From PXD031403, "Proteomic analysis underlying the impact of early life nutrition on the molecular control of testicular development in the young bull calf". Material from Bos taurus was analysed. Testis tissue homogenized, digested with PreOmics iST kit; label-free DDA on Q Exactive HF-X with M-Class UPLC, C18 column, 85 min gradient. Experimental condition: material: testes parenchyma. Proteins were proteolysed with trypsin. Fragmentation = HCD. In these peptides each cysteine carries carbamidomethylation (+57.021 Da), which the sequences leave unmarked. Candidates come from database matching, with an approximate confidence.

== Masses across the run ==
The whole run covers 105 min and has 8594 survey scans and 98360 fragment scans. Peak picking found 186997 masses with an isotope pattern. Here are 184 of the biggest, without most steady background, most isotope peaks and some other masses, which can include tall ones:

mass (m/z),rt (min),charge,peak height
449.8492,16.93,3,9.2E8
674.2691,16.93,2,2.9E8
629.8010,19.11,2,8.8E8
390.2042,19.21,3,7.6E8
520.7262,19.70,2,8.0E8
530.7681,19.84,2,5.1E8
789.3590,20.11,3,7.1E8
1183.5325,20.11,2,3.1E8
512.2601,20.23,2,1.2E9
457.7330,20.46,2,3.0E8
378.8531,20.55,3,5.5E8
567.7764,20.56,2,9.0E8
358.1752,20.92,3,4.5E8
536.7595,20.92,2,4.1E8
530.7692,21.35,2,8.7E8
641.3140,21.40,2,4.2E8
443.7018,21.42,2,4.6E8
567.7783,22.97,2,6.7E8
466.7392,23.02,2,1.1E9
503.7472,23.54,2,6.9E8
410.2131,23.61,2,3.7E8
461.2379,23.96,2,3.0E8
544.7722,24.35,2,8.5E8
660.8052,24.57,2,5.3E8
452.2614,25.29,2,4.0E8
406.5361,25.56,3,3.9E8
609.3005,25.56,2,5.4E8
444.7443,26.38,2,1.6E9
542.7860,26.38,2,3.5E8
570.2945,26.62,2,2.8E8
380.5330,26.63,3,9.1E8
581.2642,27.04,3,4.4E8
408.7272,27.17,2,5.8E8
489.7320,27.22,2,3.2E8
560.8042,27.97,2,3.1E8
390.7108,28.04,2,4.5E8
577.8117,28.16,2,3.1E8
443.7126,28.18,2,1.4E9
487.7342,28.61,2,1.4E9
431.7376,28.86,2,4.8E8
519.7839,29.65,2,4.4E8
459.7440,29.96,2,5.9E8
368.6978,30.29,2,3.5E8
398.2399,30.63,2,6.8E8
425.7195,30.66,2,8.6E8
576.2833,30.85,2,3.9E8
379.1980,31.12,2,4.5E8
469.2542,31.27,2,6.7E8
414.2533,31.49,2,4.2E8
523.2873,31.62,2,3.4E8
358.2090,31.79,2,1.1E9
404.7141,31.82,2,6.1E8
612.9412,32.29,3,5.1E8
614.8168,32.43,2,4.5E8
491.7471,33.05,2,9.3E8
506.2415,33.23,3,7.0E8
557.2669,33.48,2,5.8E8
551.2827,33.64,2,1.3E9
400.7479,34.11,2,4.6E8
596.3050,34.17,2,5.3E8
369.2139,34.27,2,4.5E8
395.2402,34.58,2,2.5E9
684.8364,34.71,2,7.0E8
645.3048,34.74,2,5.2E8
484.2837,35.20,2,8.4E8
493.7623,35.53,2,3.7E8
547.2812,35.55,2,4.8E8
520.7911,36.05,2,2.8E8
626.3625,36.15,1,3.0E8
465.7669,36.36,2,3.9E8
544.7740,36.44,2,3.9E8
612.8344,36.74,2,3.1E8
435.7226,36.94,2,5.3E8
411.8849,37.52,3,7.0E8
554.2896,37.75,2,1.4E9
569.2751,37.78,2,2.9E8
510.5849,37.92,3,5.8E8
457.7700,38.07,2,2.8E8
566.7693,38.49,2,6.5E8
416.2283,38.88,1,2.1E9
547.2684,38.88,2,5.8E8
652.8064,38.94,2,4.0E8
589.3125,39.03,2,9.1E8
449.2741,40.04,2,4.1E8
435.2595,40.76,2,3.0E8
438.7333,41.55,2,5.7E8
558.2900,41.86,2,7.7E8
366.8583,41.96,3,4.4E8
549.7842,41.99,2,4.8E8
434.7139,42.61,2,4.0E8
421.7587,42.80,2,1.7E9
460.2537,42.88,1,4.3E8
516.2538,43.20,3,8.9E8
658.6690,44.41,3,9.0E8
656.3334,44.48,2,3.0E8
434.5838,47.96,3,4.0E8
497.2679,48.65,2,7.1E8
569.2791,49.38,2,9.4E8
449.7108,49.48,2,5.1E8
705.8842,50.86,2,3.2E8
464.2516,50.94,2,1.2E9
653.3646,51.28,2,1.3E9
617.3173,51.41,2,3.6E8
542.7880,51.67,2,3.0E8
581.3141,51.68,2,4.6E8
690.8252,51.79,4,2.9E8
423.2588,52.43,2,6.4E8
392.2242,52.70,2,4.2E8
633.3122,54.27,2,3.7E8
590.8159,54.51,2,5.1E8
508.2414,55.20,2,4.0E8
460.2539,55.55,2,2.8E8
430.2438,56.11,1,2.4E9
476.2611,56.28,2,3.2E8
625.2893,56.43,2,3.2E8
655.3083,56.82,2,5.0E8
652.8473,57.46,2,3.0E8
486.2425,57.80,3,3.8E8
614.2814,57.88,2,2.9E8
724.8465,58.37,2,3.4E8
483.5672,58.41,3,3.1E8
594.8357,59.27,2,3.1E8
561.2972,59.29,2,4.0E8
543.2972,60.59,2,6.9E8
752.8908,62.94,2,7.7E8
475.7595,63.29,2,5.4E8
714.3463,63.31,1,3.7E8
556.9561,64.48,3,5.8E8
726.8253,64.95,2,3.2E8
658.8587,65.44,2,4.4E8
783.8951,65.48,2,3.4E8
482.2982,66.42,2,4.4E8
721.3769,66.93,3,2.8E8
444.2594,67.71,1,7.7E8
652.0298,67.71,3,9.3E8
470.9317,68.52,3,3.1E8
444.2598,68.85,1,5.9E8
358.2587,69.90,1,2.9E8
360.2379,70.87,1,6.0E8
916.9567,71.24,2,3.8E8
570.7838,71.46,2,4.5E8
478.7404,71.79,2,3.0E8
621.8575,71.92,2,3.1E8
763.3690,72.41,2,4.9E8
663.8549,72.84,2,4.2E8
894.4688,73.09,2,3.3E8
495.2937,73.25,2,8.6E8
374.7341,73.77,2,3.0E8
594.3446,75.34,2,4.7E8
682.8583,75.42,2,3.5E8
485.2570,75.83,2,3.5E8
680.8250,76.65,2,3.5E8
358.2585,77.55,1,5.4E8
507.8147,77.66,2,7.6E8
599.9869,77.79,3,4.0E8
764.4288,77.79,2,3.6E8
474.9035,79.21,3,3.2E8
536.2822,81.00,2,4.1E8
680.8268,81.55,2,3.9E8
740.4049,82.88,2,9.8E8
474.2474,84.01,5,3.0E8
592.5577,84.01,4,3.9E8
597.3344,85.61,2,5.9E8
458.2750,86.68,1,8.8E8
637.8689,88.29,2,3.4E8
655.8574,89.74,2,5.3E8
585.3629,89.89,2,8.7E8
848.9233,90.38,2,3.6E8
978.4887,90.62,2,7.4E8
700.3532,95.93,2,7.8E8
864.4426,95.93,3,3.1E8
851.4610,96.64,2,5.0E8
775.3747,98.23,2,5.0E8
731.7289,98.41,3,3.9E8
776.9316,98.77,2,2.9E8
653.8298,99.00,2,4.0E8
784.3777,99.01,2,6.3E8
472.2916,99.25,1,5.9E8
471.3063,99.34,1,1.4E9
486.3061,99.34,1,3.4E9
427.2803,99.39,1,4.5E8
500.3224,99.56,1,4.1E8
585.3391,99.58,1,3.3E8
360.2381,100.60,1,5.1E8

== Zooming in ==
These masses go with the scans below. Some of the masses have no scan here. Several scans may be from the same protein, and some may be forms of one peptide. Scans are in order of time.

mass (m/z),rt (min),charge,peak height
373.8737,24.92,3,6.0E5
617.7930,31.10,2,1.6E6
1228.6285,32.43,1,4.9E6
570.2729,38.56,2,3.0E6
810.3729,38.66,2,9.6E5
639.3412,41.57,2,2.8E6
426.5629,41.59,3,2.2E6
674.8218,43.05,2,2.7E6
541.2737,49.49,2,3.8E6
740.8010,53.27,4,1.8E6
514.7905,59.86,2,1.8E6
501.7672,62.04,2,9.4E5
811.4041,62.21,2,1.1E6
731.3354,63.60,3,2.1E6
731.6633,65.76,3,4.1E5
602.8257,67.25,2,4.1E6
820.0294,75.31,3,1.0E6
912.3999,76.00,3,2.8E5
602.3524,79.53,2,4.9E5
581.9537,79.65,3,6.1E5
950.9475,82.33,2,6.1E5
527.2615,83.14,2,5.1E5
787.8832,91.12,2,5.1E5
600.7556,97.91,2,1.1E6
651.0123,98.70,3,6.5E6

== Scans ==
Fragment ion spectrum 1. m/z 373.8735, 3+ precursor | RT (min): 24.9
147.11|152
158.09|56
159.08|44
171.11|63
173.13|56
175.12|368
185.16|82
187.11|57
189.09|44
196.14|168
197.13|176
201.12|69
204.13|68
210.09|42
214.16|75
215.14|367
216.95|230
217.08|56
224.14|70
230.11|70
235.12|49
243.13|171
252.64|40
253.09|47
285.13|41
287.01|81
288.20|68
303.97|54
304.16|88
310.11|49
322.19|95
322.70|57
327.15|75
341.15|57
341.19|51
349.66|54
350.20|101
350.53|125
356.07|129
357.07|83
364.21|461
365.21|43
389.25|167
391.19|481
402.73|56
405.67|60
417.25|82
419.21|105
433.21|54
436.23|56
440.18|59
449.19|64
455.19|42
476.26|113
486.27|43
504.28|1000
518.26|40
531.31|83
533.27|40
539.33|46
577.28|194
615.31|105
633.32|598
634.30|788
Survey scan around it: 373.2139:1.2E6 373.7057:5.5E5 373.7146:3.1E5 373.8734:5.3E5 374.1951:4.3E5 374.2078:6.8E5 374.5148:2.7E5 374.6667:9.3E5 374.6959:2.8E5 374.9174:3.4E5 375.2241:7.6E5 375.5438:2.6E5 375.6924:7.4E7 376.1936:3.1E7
Assignment: APGAFHVVHGK
Certainty: probable, 90%
Protein: Netrin-4 (NTN4, A0AAF6DLX2)
Peak assignments: y1+ at 147.11; y2-NH3+ at 187.11; y2+ at 204.13; y3+ at 341.19; y10+++ at 350.20; y10+++ iso1 at 350.53; y9++ at 476.26; y5+ at 539.33

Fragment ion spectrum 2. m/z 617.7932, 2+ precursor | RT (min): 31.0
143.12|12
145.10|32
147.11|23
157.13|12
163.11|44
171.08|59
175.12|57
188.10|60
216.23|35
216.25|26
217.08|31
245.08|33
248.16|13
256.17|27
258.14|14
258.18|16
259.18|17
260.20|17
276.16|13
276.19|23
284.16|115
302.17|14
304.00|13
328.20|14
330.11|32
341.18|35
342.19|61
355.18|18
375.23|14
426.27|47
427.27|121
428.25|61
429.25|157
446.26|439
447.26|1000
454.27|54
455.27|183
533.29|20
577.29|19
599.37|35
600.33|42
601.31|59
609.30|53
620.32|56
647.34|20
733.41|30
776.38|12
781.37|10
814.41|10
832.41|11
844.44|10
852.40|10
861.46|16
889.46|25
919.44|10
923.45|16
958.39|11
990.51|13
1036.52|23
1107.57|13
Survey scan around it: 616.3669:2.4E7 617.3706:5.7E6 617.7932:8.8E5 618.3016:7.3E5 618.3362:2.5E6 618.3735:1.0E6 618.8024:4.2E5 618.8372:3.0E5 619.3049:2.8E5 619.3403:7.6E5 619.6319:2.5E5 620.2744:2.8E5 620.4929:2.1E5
Assignment: DEEQISSAVEK
Certainty: secure, 99%
Protein: Hydroxysteroid dehydrogenase-like protein 2 (HSDL2, A4FUZ6)
Peak assignments: y1+ at 147.11; a2+ at 217.08; b2+ at 245.08; y2-H2O+ at 258.14; y2+ at 276.16; y3+ at 375.23; y4-H2O+ at 428.25; y4+ at 446.26; y5+ at 533.29; y6+ at 620.32; y7+ at 733.41; y8-NH3+ at 844.44; y8+ at 861.46; y9+ at 990.51

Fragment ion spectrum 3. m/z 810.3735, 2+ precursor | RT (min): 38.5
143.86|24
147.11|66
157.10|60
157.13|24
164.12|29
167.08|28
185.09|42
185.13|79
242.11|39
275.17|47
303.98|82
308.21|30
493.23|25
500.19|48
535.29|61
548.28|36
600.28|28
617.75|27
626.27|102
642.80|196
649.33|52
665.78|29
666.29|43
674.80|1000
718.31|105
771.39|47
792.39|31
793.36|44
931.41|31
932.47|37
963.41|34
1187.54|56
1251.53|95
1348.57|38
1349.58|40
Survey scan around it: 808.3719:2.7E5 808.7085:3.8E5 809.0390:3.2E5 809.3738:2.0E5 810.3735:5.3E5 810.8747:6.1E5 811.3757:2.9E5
Assignment: ALSPPNDM[+15.9949]ENPYGAK
Certainty: secure, 99%
Protein: Netrin-4 (NTN4, A0AAF6DLX2)
Peak assignments: y1+ at 147.11; internal-SP-CO at 157.10; a2+ at 157.13; internal-SP-H2O at 167.08; internal-SP at 185.09; b2+ at 185.13; y3+ at 275.17; y5+ at 535.29; y11-NH3++ at 617.75; y11++ at 626.27; y12-CH4SO++ at 642.80; y6+ at 649.33; y12-NH3++ at 666.29; y12++ at 674.80; y13++ at 718.31; y11-CH4SO+ at 1187.54; y11+ at 1251.53; y12+ at 1348.57; y12+ iso1 at 1349.58

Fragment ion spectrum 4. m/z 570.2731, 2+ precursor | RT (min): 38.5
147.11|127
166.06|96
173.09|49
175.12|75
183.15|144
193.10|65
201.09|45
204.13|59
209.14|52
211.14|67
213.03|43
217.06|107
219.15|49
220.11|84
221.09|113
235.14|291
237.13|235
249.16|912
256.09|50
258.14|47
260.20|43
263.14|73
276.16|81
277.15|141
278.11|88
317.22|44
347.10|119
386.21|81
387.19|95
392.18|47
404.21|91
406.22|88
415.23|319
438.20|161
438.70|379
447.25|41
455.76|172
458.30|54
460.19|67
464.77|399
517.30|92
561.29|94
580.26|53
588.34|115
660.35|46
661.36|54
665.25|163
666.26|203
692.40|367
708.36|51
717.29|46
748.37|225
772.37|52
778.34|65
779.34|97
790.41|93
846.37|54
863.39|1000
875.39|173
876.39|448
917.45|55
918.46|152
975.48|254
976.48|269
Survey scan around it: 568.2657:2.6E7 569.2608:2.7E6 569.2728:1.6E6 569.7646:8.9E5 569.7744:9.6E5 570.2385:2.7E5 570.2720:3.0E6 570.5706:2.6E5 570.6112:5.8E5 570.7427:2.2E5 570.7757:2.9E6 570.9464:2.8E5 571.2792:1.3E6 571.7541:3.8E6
Assignment: YLDCALQEK
Certainty: secure, 99%
Protein: Chloride intracellular channel protein 3 (CLIC3, A6QL90)
Peak assignments: y1+ at 147.11; a2+ at 249.16; y2-H2O+ at 258.14; y2+ at 276.16; b2+ at 277.15; internal-DCA at 347.10; y3-H2O+ at 386.21; y3-NH3+ at 387.19; b3+ at 392.18; y3+ at 404.21; internal-LDCA at 460.19; y4+ at 517.30; y5+ at 588.34; y6+ at 748.37; y7+ at 863.39; y8+ at 976.48
Probably mixed in: YGGAEVDELGK (2+, m/z 569.28): y2+ at 204.13; b2+ at 221.09; b3+ at 278.11; y3+ at 317.22; y5+ at 561.29; y6+ at 660.35

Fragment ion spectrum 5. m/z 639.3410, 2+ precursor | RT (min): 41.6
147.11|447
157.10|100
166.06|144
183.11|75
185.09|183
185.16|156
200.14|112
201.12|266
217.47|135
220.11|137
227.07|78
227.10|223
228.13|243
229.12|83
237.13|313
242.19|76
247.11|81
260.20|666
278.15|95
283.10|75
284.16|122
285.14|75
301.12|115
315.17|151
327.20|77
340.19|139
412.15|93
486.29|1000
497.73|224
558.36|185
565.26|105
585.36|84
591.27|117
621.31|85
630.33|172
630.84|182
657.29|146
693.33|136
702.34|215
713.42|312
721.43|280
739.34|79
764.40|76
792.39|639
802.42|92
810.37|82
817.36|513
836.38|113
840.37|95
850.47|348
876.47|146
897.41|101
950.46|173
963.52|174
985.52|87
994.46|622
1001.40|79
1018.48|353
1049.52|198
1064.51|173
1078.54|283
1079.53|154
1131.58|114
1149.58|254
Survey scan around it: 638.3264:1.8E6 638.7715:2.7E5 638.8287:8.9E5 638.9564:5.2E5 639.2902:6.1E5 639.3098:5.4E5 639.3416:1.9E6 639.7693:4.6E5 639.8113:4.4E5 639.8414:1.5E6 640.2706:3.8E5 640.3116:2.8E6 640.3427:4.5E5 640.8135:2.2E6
Assignment: KADSYGAVPELK
Certainty: secure, 99%
Protein: Hydroxysteroid dehydrogenase-like protein 2 (HSDL2, A4FUZ6)
Peak assignments: y1+ at 147.11; b2-NH3+ at 183.11; b2+ at 200.14; internal-PE at 227.10; internal-GAV at 228.13; y2-H2O+ at 242.19; y2+ at 260.20; b3+ at 315.17; internal-PEL at 340.19; y4+ at 486.29; b5+ at 565.26; y5+ at 585.36; precursor-H2O++ at 630.33; b7+ at 693.33; y7+ at 713.42; a8+ at 764.40; b8+ at 792.39; y9+ at 963.52; b10+ at 1018.48; y10+ at 1078.54; b11+ at 1131.58; y11+ at 1149.58

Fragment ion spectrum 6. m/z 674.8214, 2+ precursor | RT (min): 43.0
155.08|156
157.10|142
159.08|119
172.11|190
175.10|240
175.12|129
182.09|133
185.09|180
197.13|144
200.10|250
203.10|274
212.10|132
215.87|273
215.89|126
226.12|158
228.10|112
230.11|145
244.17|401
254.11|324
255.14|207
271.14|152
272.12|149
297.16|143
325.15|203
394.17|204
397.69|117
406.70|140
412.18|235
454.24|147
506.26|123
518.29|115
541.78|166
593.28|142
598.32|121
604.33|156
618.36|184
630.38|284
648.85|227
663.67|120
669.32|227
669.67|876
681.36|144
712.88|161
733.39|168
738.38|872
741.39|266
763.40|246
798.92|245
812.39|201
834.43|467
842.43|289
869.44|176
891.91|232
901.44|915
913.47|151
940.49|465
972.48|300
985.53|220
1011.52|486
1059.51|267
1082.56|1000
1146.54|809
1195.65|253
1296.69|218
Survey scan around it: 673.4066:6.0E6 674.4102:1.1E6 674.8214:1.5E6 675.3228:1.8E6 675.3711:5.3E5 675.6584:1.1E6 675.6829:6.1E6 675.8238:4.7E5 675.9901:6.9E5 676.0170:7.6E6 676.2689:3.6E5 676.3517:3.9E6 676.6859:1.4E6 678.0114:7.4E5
Assignment: TTSSAYGYTLER
Certainty: secure, 99%
Protein: Pyruvate dehydrogenase phosphatase regulatory subunit, mitochondrial (PDPR, O46504)
Peak assignments: a2+ at 175.10; y1+ at 175.12; b2-H2O+ at 185.09; b2+ at 203.10; b3-H2O+ at 272.12; y4+ at 518.29; y5+ at 681.36; y6+ at 738.38; y7+ at 901.44; y8+ at 972.48; y9+ at 1059.51; y10+ at 1146.54
Probably mixed in: QAAASATQTIAAAQHATSTPK (3+, m/z 675.68): b2+ at 200.10; y2+ at 244.17; b3+ at 271.14; y6+ at 604.33; y7+ at 741.39; y8+ at 869.44; y9+ at 940.49; y10+ at 1011.52; y11+ at 1082.56; y12+ at 1195.65; y13+ at 1296.69

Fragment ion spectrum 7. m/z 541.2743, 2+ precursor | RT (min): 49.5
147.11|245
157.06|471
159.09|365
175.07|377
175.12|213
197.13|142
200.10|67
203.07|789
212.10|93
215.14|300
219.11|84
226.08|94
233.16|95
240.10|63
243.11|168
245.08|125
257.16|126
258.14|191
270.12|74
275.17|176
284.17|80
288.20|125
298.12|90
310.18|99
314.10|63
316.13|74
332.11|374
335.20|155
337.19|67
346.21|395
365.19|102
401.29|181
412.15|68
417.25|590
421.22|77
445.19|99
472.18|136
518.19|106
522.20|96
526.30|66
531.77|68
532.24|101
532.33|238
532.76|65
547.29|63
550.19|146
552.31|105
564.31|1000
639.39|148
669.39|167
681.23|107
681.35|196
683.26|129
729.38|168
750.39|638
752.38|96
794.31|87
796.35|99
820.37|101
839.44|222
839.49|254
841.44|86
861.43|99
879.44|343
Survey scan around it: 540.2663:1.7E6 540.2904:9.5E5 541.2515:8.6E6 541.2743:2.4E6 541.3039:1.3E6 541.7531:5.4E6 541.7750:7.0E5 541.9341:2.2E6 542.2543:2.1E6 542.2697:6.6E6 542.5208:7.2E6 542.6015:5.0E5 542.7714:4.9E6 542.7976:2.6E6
Assignment: ELSAEELYK
Certainty: probable, 90%
Protein: Eukaryotic translation initiation factor 4 gamma 3 (EIF4G3, A0A3Q1M1I5)
Peak assignments: y1+ at 147.11; a2+ at 215.14; y2+ at 310.18; precursor-NH3++ at 532.76; y4+ at 552.31; y5+ at 681.35; y6+ at 752.38
Probably mixed in: SDEWFAAQK (2+, m/z 541.25): b2+ at 203.07; y2+ at 275.17; b3+ at 332.11; y3+ at 346.21; y4+ at 417.25; b4+ at 518.19; y5+ at 564.31; y6+ at 750.39; y7+ at 879.44

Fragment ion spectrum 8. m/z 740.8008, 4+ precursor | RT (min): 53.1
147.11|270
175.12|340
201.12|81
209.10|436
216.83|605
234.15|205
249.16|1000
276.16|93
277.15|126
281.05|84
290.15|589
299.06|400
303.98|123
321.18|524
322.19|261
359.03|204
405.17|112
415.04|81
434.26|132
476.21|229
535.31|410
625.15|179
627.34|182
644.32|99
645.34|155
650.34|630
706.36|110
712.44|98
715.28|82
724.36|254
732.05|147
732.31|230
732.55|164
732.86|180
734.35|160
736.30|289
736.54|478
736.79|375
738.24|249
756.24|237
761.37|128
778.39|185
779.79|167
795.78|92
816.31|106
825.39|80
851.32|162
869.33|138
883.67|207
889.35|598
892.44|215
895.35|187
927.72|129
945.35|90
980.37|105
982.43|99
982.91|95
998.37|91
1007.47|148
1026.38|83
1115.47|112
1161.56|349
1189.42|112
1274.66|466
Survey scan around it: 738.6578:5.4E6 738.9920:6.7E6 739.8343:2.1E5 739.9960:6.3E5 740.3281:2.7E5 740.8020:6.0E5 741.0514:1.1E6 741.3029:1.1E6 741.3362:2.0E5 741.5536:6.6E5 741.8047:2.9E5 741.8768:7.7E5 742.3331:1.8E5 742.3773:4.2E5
Assignment: no peptide assigned

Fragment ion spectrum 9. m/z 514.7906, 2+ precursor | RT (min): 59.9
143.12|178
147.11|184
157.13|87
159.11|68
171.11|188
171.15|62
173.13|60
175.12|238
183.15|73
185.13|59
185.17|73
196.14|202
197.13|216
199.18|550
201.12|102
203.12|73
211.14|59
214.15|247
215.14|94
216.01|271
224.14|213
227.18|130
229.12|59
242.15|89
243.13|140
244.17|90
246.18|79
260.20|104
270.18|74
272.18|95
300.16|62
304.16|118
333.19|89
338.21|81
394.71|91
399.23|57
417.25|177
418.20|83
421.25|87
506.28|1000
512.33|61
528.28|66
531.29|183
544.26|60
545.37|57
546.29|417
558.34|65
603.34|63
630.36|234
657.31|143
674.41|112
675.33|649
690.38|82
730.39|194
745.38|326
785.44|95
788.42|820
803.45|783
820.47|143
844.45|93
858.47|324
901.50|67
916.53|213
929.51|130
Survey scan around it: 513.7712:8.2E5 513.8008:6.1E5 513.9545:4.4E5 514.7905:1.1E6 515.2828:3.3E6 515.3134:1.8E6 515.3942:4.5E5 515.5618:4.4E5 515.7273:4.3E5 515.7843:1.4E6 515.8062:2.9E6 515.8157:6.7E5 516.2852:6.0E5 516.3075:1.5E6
Assignment: VALDVLNER
Certainty: secure, 99%
Protein: PWWP domain-containing DNA repair factor 3A (PWWP3A, Q08DK9)
Peak assignments: a2+ at 143.12; b2+ at 171.11; y1+ at 175.12; internal-ALD at 300.16; y2+ at 304.16; b4+ at 399.23; y3+ at 418.20; precursor-NH3++ at 506.28; y4+ at 531.29; y5+ at 630.36; y6+ at 745.38; y7+ at 858.47; y8+ at 929.51
Probably mixed in: IIEETLALK (2+, m/z 515.31): y1+ at 147.11; b2+ at 227.18; y2+ at 260.20; y5+ at 545.37; y6+ at 674.41; y7+ at 803.45; y8+ at 916.53

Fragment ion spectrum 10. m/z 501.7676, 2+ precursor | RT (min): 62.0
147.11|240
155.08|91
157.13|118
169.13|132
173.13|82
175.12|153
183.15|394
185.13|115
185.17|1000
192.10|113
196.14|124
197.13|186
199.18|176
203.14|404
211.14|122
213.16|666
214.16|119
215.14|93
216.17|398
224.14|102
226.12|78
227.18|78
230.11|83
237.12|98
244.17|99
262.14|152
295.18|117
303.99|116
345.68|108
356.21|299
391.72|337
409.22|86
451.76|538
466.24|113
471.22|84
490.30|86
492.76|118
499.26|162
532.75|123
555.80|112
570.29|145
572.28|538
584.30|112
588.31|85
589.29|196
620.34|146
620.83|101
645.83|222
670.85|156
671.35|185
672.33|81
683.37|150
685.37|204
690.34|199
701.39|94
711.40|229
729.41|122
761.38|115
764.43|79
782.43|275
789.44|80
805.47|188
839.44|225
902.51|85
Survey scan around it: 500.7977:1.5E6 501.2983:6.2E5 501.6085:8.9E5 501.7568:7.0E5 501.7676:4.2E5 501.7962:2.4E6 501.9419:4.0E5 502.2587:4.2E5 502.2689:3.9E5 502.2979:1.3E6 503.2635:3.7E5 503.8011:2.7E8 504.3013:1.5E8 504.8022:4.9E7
Assignment: QPSSLGLVAM
Certainty: probable, 90%
Protein: Thrombospondin type-1 domain-containing protein 7A (THSD7A, F1MLQ7)
Peak assignments: b2+ at 226.12; precursor-H2O++ at 492.76; b6+ at 570.29; b7+ at 683.37; b8-H2O+ at 764.43; b8+ at 782.43
Probably mixed in: YGPIYSFR (2+, m/z 501.76): y1+ at 175.12; y3+ at 409.22; y4+ at 572.28; y5+ at 685.37; y7+ at 839.44

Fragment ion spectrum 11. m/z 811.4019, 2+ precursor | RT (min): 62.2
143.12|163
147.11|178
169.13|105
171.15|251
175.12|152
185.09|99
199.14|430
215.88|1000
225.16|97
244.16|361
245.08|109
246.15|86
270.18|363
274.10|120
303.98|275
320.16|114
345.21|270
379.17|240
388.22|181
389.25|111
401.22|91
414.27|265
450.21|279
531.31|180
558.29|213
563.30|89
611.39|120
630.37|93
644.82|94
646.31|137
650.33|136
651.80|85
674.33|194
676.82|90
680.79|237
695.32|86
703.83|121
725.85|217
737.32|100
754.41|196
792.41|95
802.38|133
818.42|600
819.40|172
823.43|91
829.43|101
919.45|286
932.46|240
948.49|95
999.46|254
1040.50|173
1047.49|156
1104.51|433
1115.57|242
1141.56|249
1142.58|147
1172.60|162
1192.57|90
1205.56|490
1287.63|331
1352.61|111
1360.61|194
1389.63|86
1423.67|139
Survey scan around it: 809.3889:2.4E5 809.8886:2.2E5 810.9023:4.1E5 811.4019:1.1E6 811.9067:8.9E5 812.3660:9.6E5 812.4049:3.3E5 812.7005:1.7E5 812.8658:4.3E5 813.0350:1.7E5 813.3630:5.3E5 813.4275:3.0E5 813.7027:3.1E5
Assignment: VVAFTGDNPASLAGM[+15.9949]R
Certainty: secure, 99%
Protein: Xylulose kinase (XYLB, A0ABI0NLG3)
Peak assignments: a2+ at 171.15; y1+ at 175.12; b2+ at 199.14; b3+ at 270.18; internal-TGD at 274.10; internal-AFT at 320.16; y3+ at 379.17; y4+ at 450.21; y5+ at 563.30; y13-CH4SO++ at 644.82; y6+ at 650.33; y13++ at 676.82; y14-NH3++ at 703.83; y8+ at 818.42; y9+ at 932.46; y10+ at 1047.49; y11+ at 1104.51; y12-CH4SO+ at 1141.56; b12+ at 1172.60; y12+ at 1205.56; y14+ at 1423.67

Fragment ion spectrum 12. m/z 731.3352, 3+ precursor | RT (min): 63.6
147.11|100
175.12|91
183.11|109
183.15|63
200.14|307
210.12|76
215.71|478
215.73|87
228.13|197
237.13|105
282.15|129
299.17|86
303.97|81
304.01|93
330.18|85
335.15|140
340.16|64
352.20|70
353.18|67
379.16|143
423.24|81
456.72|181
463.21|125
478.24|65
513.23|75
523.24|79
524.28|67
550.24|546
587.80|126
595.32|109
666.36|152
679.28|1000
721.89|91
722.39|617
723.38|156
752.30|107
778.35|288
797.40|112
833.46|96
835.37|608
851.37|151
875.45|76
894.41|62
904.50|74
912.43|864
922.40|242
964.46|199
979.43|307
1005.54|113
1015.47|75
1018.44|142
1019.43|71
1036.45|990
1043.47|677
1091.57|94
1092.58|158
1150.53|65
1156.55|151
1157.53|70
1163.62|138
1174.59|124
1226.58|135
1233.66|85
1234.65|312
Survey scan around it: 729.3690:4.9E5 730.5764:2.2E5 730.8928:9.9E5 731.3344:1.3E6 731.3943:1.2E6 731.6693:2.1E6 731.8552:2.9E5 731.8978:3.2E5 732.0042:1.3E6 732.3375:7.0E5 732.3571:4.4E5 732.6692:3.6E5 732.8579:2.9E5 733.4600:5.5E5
Assignment: TAIHTAAMDMLGGSGVESQCR
Certainty: secure, 99%
Protein: Hydroxysteroid dehydrogenase-like protein 2 (HSDL2, A4FUZ6)
Peak assignments: y1+ at 175.12; internal-LGG at 228.13; y2+ at 335.15; internal-IHT at 352.20; b4+ at 423.24; b9++ at 456.72; y3+ at 463.21; b10-H2O++ at 513.23; b5+ at 524.28; y4+ at 550.24; b6+ at 595.32; b7+ at 666.36; y5+ at 679.28; y6+ at 778.35; b8+ at 797.40; y7+ at 835.37; b9-H2O+ at 894.41; b9+ at 912.43; y8+ at 922.40; y9+ at 979.43; a10+ at 1015.47; y10-H2O+ at 1018.44; y10-NH3+ at 1019.43; y10+ at 1036.45; b10+ at 1043.47; b11+ at 1156.55

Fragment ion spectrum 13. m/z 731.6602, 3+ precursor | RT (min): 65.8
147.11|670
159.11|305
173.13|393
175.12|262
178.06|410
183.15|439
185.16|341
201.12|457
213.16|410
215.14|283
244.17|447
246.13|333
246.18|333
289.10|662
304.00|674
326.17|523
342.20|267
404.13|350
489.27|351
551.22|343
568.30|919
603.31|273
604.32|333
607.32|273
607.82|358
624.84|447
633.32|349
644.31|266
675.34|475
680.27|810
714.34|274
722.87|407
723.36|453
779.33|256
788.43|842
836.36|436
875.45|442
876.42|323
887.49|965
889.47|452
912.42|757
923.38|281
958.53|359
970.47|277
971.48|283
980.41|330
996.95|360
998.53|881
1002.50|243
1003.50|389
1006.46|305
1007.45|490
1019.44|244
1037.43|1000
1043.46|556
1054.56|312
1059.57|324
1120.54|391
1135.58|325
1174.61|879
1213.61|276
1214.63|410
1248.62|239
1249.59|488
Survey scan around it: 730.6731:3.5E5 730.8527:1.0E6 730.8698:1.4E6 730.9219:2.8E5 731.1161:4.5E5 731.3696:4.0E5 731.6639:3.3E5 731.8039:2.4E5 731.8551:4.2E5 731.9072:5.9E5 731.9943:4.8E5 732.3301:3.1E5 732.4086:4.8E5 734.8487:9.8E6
Relative to scan 12, the neutral mass is about 0.98 Da heavier. Shared peaks include scan 12's b9+, b10+ and y1+. Moved by the same mass: scan 12's y4+ to 551.22, y5+ to 680.27, y6+ to 779.33, y7+ to 836.36, y8+ to 923.38.
Assignment: TAIHTAAMDMLGGSGVESQ[+0.9840]CR
Certainty: probable, 95%
Protein: Hydroxysteroid dehydrogenase-like protein 2 (HSDL2, A4FUZ6)
Peak assignments: y1+ at 175.12; y4+ at 551.22; y5+ at 680.27; y6+ at 779.33; y7+ at 836.36; b9+ at 912.42; y8+ at 923.38; y9+ at 980.41; y10+ at 1037.43; b10+ at 1043.46

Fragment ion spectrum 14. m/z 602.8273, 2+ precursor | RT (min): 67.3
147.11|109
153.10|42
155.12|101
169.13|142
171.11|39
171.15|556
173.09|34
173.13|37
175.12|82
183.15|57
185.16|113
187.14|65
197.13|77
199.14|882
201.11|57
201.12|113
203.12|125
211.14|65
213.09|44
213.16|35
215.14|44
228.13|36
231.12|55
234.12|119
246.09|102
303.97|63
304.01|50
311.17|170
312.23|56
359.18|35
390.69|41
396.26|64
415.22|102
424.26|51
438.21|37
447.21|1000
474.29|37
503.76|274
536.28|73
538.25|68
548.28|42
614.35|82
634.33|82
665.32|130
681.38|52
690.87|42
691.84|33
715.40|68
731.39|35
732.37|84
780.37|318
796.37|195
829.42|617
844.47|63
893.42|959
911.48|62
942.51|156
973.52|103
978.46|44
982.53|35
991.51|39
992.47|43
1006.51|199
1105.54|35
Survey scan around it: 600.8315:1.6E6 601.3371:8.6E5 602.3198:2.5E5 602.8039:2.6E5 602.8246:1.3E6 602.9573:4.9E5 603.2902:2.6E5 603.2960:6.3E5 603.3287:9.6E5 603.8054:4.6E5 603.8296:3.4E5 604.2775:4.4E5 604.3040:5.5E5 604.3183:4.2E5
Assignment: VVLPMEM[+15.9949]TIR
Certainty: secure, 99%
Protein: Cytochrome c oxidase subunit 2 (MT-CO2, P68530)
Peak assignments: a2+ at 171.15; y1+ at 175.12; internal-LP-CO at 183.15; internal-VL-CO at 185.16; internal-TI-CO at 187.14; internal-TI-H2O at 197.13; b2+ at 199.14; internal-LP at 211.14; internal-VL at 213.16; internal-TI at 215.14; b3+ at 312.23; y7-CH4SO++ at 415.22; y7-H2O++ at 438.21; y7++ at 447.21; y8++ at 503.76; y4+ at 536.28; y5+ at 665.32; y6-CH4SO+ at 732.37; y6+ at 796.37; y7-CH4SO+ at 829.42; y7+ at 893.42; y8-CH4SO+ at 942.51; y8+ at 1006.51

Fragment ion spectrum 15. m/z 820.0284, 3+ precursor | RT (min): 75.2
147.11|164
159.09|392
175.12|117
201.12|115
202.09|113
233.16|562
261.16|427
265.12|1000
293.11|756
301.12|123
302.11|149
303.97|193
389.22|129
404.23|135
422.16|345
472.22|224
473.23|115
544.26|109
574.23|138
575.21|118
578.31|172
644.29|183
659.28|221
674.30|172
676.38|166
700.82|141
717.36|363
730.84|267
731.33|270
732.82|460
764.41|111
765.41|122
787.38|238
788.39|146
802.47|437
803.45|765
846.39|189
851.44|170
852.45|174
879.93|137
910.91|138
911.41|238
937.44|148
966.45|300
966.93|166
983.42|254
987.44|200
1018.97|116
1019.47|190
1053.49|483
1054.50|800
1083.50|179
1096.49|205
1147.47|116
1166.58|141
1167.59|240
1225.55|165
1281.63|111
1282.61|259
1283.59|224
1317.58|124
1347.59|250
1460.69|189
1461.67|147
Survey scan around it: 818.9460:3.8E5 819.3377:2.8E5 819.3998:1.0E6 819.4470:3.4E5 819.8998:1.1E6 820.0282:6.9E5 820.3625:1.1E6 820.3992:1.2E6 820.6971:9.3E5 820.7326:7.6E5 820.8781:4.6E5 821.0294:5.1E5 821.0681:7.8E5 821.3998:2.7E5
Assignment: YEEYDNAIITMM[+15.9949]NHPTDAWK
Certainty: uncertain, 50%
Lower-ranked matches: YEEYDNAIITM[+15.9949]MNHPTDAWK - uncertain, 45%
The fragments leave the site open.
Protein: Clathrin heavy chain 1 (CLTC, P49951)
Peak assignments for the leading candidate: y1+ at 147.11; Imm-W at 159.09; a2+ at 265.12; b2+ at 293.11; internal-DNA at 301.12; y3+ at 404.23; b3+ at 422.16; y11++ at 674.30; y6+ at 717.36; y12++ at 730.84; y12++ iso1 at 731.33; y13++ at 787.38; y15++ at 879.93; y16++ at 937.44; y17++ at 1018.97; y18++ at 1083.50; b19-H2O++ at 1147.47; y11-CH4SO+ at 1283.59; y11+ at 1347.59; y12+ at 1460.69

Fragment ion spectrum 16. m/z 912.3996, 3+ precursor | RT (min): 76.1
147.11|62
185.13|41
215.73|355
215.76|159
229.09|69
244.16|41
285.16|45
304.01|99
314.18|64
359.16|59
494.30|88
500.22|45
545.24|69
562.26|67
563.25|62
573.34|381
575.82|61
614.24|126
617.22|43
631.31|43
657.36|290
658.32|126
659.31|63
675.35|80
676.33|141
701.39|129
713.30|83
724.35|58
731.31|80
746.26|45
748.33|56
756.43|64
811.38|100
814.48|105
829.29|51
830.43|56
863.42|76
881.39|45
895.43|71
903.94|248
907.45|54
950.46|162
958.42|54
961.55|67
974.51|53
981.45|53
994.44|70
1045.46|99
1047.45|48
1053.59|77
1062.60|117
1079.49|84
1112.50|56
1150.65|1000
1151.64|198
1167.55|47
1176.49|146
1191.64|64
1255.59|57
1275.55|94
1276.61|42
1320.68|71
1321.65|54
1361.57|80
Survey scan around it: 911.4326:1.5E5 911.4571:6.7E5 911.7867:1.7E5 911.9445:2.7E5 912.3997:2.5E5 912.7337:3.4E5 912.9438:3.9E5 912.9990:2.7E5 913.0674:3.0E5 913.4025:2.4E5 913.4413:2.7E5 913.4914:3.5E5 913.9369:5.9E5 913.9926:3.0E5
Assignment: GGNIGYGEPSDQADVVMSM[+15.9949]STDDFVK
Certainty: probable, 90%
Protein: Hydroxysteroid dehydrogenase-like protein 2 (HSDL2, A4FUZ6)
Peak assignments: y1+ at 147.11; b3+ at 229.09; b6-NH3+ at 545.24; b6+ at 562.26; y6+ at 724.35; b8-NH3+ at 731.31; b8+ at 748.33; y7+ at 811.38; y8+ at 958.42; y9-CH4SO+ at 981.45; y18++ at 994.44; y9+ at 1045.46; b11+ at 1047.45; y10-CH4SO+ at 1112.50; y10+ at 1176.49; y11+ at 1275.55; b14+ at 1361.57
Probably mixed in: QFNDEETFLQPSLTR (2+, m/z 912.94): y5+ at 573.34; y6+ at 701.39; y7+ at 814.48; y8+ at 961.55; y9+ at 1062.60; y10+ at 1191.64; y11+ at 1320.68

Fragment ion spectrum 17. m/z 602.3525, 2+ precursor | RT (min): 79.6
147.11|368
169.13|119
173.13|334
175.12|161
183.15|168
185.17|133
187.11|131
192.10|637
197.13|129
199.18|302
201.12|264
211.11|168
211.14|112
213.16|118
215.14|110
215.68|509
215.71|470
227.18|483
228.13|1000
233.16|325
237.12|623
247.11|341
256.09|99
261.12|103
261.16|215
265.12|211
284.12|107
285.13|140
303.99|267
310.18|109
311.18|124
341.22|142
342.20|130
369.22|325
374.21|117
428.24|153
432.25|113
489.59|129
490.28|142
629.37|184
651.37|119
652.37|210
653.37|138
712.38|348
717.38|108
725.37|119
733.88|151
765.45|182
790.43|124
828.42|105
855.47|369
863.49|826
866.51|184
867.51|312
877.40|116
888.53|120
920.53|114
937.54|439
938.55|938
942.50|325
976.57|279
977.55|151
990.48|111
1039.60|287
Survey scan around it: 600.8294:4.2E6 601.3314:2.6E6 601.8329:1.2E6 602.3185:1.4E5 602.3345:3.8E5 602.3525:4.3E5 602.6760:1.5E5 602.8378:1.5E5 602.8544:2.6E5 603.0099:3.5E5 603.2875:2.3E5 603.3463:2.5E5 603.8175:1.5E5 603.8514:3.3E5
Assignment: VQIPYLITEK
Certainty: probable, 90%
Protein: RALBP1 associated Eps domain containing 2 (REPS2, A0AAA9SRM9)
Peak assignments: y1+ at 147.11; b2-NH3+ at 211.11; b2+ at 228.13; b3+ at 341.22; internal-IPY at 374.21; y7++ at 432.25; y4+ at 490.28; internal-PYLITE at 717.38; y7+ at 863.49; y8+ at 976.57

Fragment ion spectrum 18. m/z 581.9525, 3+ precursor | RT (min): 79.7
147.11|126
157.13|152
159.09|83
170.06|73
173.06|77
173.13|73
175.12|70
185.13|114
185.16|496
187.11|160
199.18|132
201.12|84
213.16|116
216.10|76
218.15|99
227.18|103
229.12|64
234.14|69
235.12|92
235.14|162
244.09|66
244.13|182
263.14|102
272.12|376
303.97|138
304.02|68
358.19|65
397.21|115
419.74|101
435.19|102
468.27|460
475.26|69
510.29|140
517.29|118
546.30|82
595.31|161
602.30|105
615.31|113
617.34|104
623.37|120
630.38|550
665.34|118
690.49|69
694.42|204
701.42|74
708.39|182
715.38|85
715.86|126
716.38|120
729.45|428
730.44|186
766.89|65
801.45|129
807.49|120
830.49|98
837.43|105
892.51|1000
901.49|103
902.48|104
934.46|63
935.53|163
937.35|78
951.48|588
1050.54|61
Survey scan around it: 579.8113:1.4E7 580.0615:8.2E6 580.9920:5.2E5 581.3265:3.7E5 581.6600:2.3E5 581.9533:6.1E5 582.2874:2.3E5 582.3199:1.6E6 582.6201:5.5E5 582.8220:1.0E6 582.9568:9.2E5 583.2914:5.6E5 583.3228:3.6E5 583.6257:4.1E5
Assignment: AHM[+15.9949]GM[+15.9949]FTELAILYSK
Certainty: probable, 90%
Protein: Clathrin heavy chain 1 (CLTC, P49951)
Peak assignments: y1+ at 147.11; y2+ at 234.14; y3+ at 397.21; y4+ at 510.29; y5+ at 623.37; y6+ at 694.42; y7+ at 807.49; b8+ at 937.35
Probably mixed in: DGVYVLDLAAK (2+, m/z 582.32): b2+ at 173.06; y2+ at 218.15; b3+ at 272.12; b4+ at 435.19; y6+ at 630.38; y7+ at 729.45; y8+ at 892.51

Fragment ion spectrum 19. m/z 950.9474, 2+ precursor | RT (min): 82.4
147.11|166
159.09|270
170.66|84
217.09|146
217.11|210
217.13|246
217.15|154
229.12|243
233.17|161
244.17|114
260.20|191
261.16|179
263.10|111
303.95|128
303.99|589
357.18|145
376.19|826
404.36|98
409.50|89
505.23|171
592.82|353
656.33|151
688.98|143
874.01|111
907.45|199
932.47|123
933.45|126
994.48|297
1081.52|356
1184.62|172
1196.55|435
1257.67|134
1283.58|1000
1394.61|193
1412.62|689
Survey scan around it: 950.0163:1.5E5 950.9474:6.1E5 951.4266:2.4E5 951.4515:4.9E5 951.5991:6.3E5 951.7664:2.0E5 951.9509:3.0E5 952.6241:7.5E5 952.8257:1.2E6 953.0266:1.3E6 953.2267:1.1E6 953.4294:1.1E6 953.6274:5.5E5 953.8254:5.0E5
Assignment: LDFLESDSSCSSEALLK
Certainty: secure, 99%
Protein: Eukaryotic translation initiation factor 4 gamma 3 (EIF4G3, A0A3Q1M1I5)
Peak assignments: y1+ at 147.11; b2+ at 229.12; internal-FL-CO at 233.17; y2+ at 260.20; internal-FL at 261.16; internal-DF at 263.10; b3+ at 376.19; internal-DFLE at 505.23; y8+ at 907.45; y10+ at 1081.52; y11+ at 1196.55; y12+ at 1283.58; y13-H2O+ at 1394.61; y13+ at 1412.62

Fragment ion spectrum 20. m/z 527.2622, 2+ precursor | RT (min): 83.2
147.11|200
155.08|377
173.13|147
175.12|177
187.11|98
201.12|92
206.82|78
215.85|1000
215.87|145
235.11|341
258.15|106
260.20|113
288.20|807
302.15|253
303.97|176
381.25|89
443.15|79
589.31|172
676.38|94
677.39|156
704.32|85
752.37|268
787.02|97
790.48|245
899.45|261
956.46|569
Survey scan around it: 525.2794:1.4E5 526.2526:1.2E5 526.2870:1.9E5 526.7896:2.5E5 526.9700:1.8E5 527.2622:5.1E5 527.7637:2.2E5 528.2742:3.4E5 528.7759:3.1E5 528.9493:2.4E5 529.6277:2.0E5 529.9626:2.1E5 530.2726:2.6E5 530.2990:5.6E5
Assignment: PGFYWDLR
Certainty: secure, 99%
Protein: Netrin-4 (NTN4, A0AAF6DLX2)
Peak assignments: b2+ at 155.08; y1+ at 175.12; y2+ at 288.20; b3+ at 302.15; y4+ at 589.31; y5+ at 752.37; y6+ at 899.45; y7+ at 956.46

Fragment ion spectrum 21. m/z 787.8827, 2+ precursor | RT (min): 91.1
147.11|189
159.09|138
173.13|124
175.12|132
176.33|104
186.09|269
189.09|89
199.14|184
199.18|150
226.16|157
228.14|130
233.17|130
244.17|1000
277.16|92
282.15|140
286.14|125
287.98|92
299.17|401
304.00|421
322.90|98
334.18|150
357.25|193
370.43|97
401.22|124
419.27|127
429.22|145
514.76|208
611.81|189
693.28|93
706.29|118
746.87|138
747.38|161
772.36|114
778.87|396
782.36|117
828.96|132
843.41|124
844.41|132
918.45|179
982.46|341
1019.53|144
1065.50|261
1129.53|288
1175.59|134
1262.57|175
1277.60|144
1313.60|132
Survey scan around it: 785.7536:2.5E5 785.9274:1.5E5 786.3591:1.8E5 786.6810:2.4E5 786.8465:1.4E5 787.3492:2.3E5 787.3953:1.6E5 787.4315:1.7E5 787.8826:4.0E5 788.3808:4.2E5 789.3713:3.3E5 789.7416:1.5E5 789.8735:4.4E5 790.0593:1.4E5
Assignment: QGLFFDM[+15.9949]EAYLPK
Certainty: secure, 99%
Protein: Transmembrane protein 120A (TMEM120A, Q05B45)
Peak assignments: y1+ at 147.11; b2+ at 186.09; y2-H2O+ at 226.16; y2+ at 244.17; b3-NH3+ at 282.15; b3+ at 299.17; y3+ at 357.25; b4-NH3+ at 429.22; precursor-H2O++ at 778.87; y8+ at 982.46; y9+ at 1129.53; b11-H2O+ at 1313.60

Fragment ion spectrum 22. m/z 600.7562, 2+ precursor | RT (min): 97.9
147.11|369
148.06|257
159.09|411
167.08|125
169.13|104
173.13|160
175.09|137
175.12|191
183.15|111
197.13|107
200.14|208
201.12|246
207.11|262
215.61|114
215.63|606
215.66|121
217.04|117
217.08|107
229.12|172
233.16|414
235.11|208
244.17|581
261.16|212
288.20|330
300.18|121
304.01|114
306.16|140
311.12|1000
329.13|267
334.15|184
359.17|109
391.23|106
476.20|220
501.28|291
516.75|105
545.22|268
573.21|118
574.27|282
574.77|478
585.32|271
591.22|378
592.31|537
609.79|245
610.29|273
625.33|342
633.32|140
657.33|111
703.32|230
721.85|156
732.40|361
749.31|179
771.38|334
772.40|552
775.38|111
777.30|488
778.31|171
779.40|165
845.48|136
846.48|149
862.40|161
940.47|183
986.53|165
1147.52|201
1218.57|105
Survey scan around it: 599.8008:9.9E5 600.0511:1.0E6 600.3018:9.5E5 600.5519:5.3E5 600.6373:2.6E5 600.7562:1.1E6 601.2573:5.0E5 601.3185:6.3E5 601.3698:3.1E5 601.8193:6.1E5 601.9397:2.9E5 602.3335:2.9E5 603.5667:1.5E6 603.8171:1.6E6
Assignment: PCAFDWIYE
Certainty: secure, 99%
Protein: Nucleoside diphosphate kinase B (NME2, Q3T0Q4)
Peak assignments: y1+ at 148.06; Imm-W at 159.09; y2+ at 311.12; b3+ at 329.13; b4+ at 476.20; b5-H2O+ at 573.21; b5+ at 591.22; y4+ at 610.29; a6+ at 749.31; b6+ at 777.30

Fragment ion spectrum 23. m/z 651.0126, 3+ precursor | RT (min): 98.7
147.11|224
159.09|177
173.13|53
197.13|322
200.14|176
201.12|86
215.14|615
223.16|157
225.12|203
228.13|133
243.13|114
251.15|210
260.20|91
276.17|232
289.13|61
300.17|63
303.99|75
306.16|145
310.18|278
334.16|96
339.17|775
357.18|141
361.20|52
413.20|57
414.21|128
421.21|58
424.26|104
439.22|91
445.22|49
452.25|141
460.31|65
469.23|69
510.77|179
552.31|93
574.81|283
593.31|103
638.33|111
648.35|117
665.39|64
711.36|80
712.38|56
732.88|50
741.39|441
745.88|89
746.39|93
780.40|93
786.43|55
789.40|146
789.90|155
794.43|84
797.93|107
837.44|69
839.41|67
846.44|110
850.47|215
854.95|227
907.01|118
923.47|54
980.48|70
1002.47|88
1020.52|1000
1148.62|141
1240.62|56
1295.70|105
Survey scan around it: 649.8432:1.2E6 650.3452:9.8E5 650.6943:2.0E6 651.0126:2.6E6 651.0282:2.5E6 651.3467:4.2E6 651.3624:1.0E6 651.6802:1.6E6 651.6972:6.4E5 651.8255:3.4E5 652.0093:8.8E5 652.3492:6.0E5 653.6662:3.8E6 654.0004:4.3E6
Assignment: EINLWFKPEELIEYK
Certainty: secure, 99%
Protein: Nucleoside diphosphate kinase B (NME2, Q3T0Q4)
Peak assignments: y1+ at 147.11; Imm-W at 159.09; internal-IN-CO at 200.14; a2+ at 215.14; b2-H2O+ at 225.12; internal-IN at 228.13; b2+ at 243.13; internal-FK at 276.17; internal-WF-CO at 306.16; y2+ at 310.18; internal-WF at 334.16; b3-H2O+ at 339.17; b3+ at 357.18; internal-NLW at 414.21; y3-H2O+ at 421.21; y3+ at 439.22; b4-H2O+ at 452.25; internal-PEEL at 469.23; y8++ at 510.77; y4+ at 552.31; y9++ at 574.81; b5-H2O+ at 638.33; y10++ at 648.35; y5+ at 665.39; internal-PEELIE at 711.36; y11-NH3++ at 732.88; y11++ at 741.39; y6+ at 794.43; y12++ at 797.93; y13-NH3++ at 846.44; y13++ at 854.95; y7+ at 923.47; y8+ at 1020.52; y9+ at 1148.62; y10+ at 1295.70

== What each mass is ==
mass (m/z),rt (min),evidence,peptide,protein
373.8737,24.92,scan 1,APGAFHVVHGK,NTN4
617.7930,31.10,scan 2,DEEQISSAVEK,HSDL2
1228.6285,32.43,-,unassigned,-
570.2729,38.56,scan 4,YLDCALQEK,CLIC3
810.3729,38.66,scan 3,ALSPPNDM[+15.9949]ENPYGAK,NTN4
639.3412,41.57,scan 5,KADSYGAVPELK,HSDL2
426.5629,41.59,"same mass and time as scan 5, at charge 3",KADSYGAVPELK,HSDL2
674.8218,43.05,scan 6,TTSSAYGYTLER,PDPR
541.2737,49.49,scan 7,ELSAEELYK,EIF4G3
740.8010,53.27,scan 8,unassigned,-
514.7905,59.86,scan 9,VALDVLNER,PWWP3A
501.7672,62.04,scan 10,QPSSLGLVAM,THSD7A
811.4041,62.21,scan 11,VVAFTGDNPASLAGM[+15.9949]R,XYLB
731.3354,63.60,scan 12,TAIHTAAMDMLGGSGVESQCR,HSDL2
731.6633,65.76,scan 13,TAIHTAAMDMLGGSGVESQ[+0.9840]CR,HSDL2
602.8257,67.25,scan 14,VVLPMEM[+15.9949]TIR,MT-CO2
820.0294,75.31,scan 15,YEEYDNAIITMM[+15.9949]NHPTDAWK (site uncertain),CLTC
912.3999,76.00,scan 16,GGNIGYGEPSDQADVVMSM[+15.9949]STDDFVK,HSDL2
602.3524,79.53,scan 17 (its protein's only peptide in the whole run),VQIPYLITEK,REPS2 (rests on one peptide)
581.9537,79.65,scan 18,AHM[+15.9949]GM[+15.9949]FTELAILYSK,CLTC
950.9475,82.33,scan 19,LDFLESDSSCSSEALLK,EIF4G3
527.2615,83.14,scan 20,PGFYWDLR,NTN4
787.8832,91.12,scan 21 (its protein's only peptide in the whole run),QGLFFDM[+15.9949]EAYLPK,TMEM120A (rests on one peptide)
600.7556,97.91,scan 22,PCAFDWIYE,NME2
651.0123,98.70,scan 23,EINLWFKPEELIEYK,NME2

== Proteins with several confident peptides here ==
- Scans 1, 3 and 20: 3 peptides of Netrin-4 (NTN4, A0AAF6DLX2). These scans cover residues 200-214, 282-292 and 376-383 of its 632 residues.
- Scans 2, 5, 12, 13 and 16: 4 peptides of Hydroxysteroid dehydrogenase-like protein 2 (HSDL2, A4FUZ6). These scans cover residues 77-87, 199-219, 284-295 and 353-378 of its 418 residues.
- Scans 7 and 19: 2 peptides of Eukaryotic translation initiation factor 4 gamma 3 (EIF4G3, A0A3Q1M1I5). These scans cover residues 1713-1729 and 1731-1739 of its 1896 residues.
- Scans 15 and 18: 2 peptides of Clathrin heavy chain 1 (CLTC, P49951). These scans cover residues 1312-1326 and 1368-1387 of its 1675 residues.
- Scans 22 and 23: 2 peptides of Nucleoside diphosphate kinase B (NME2, Q3T0Q4). These scans cover residues 129-152 of its 152 residues.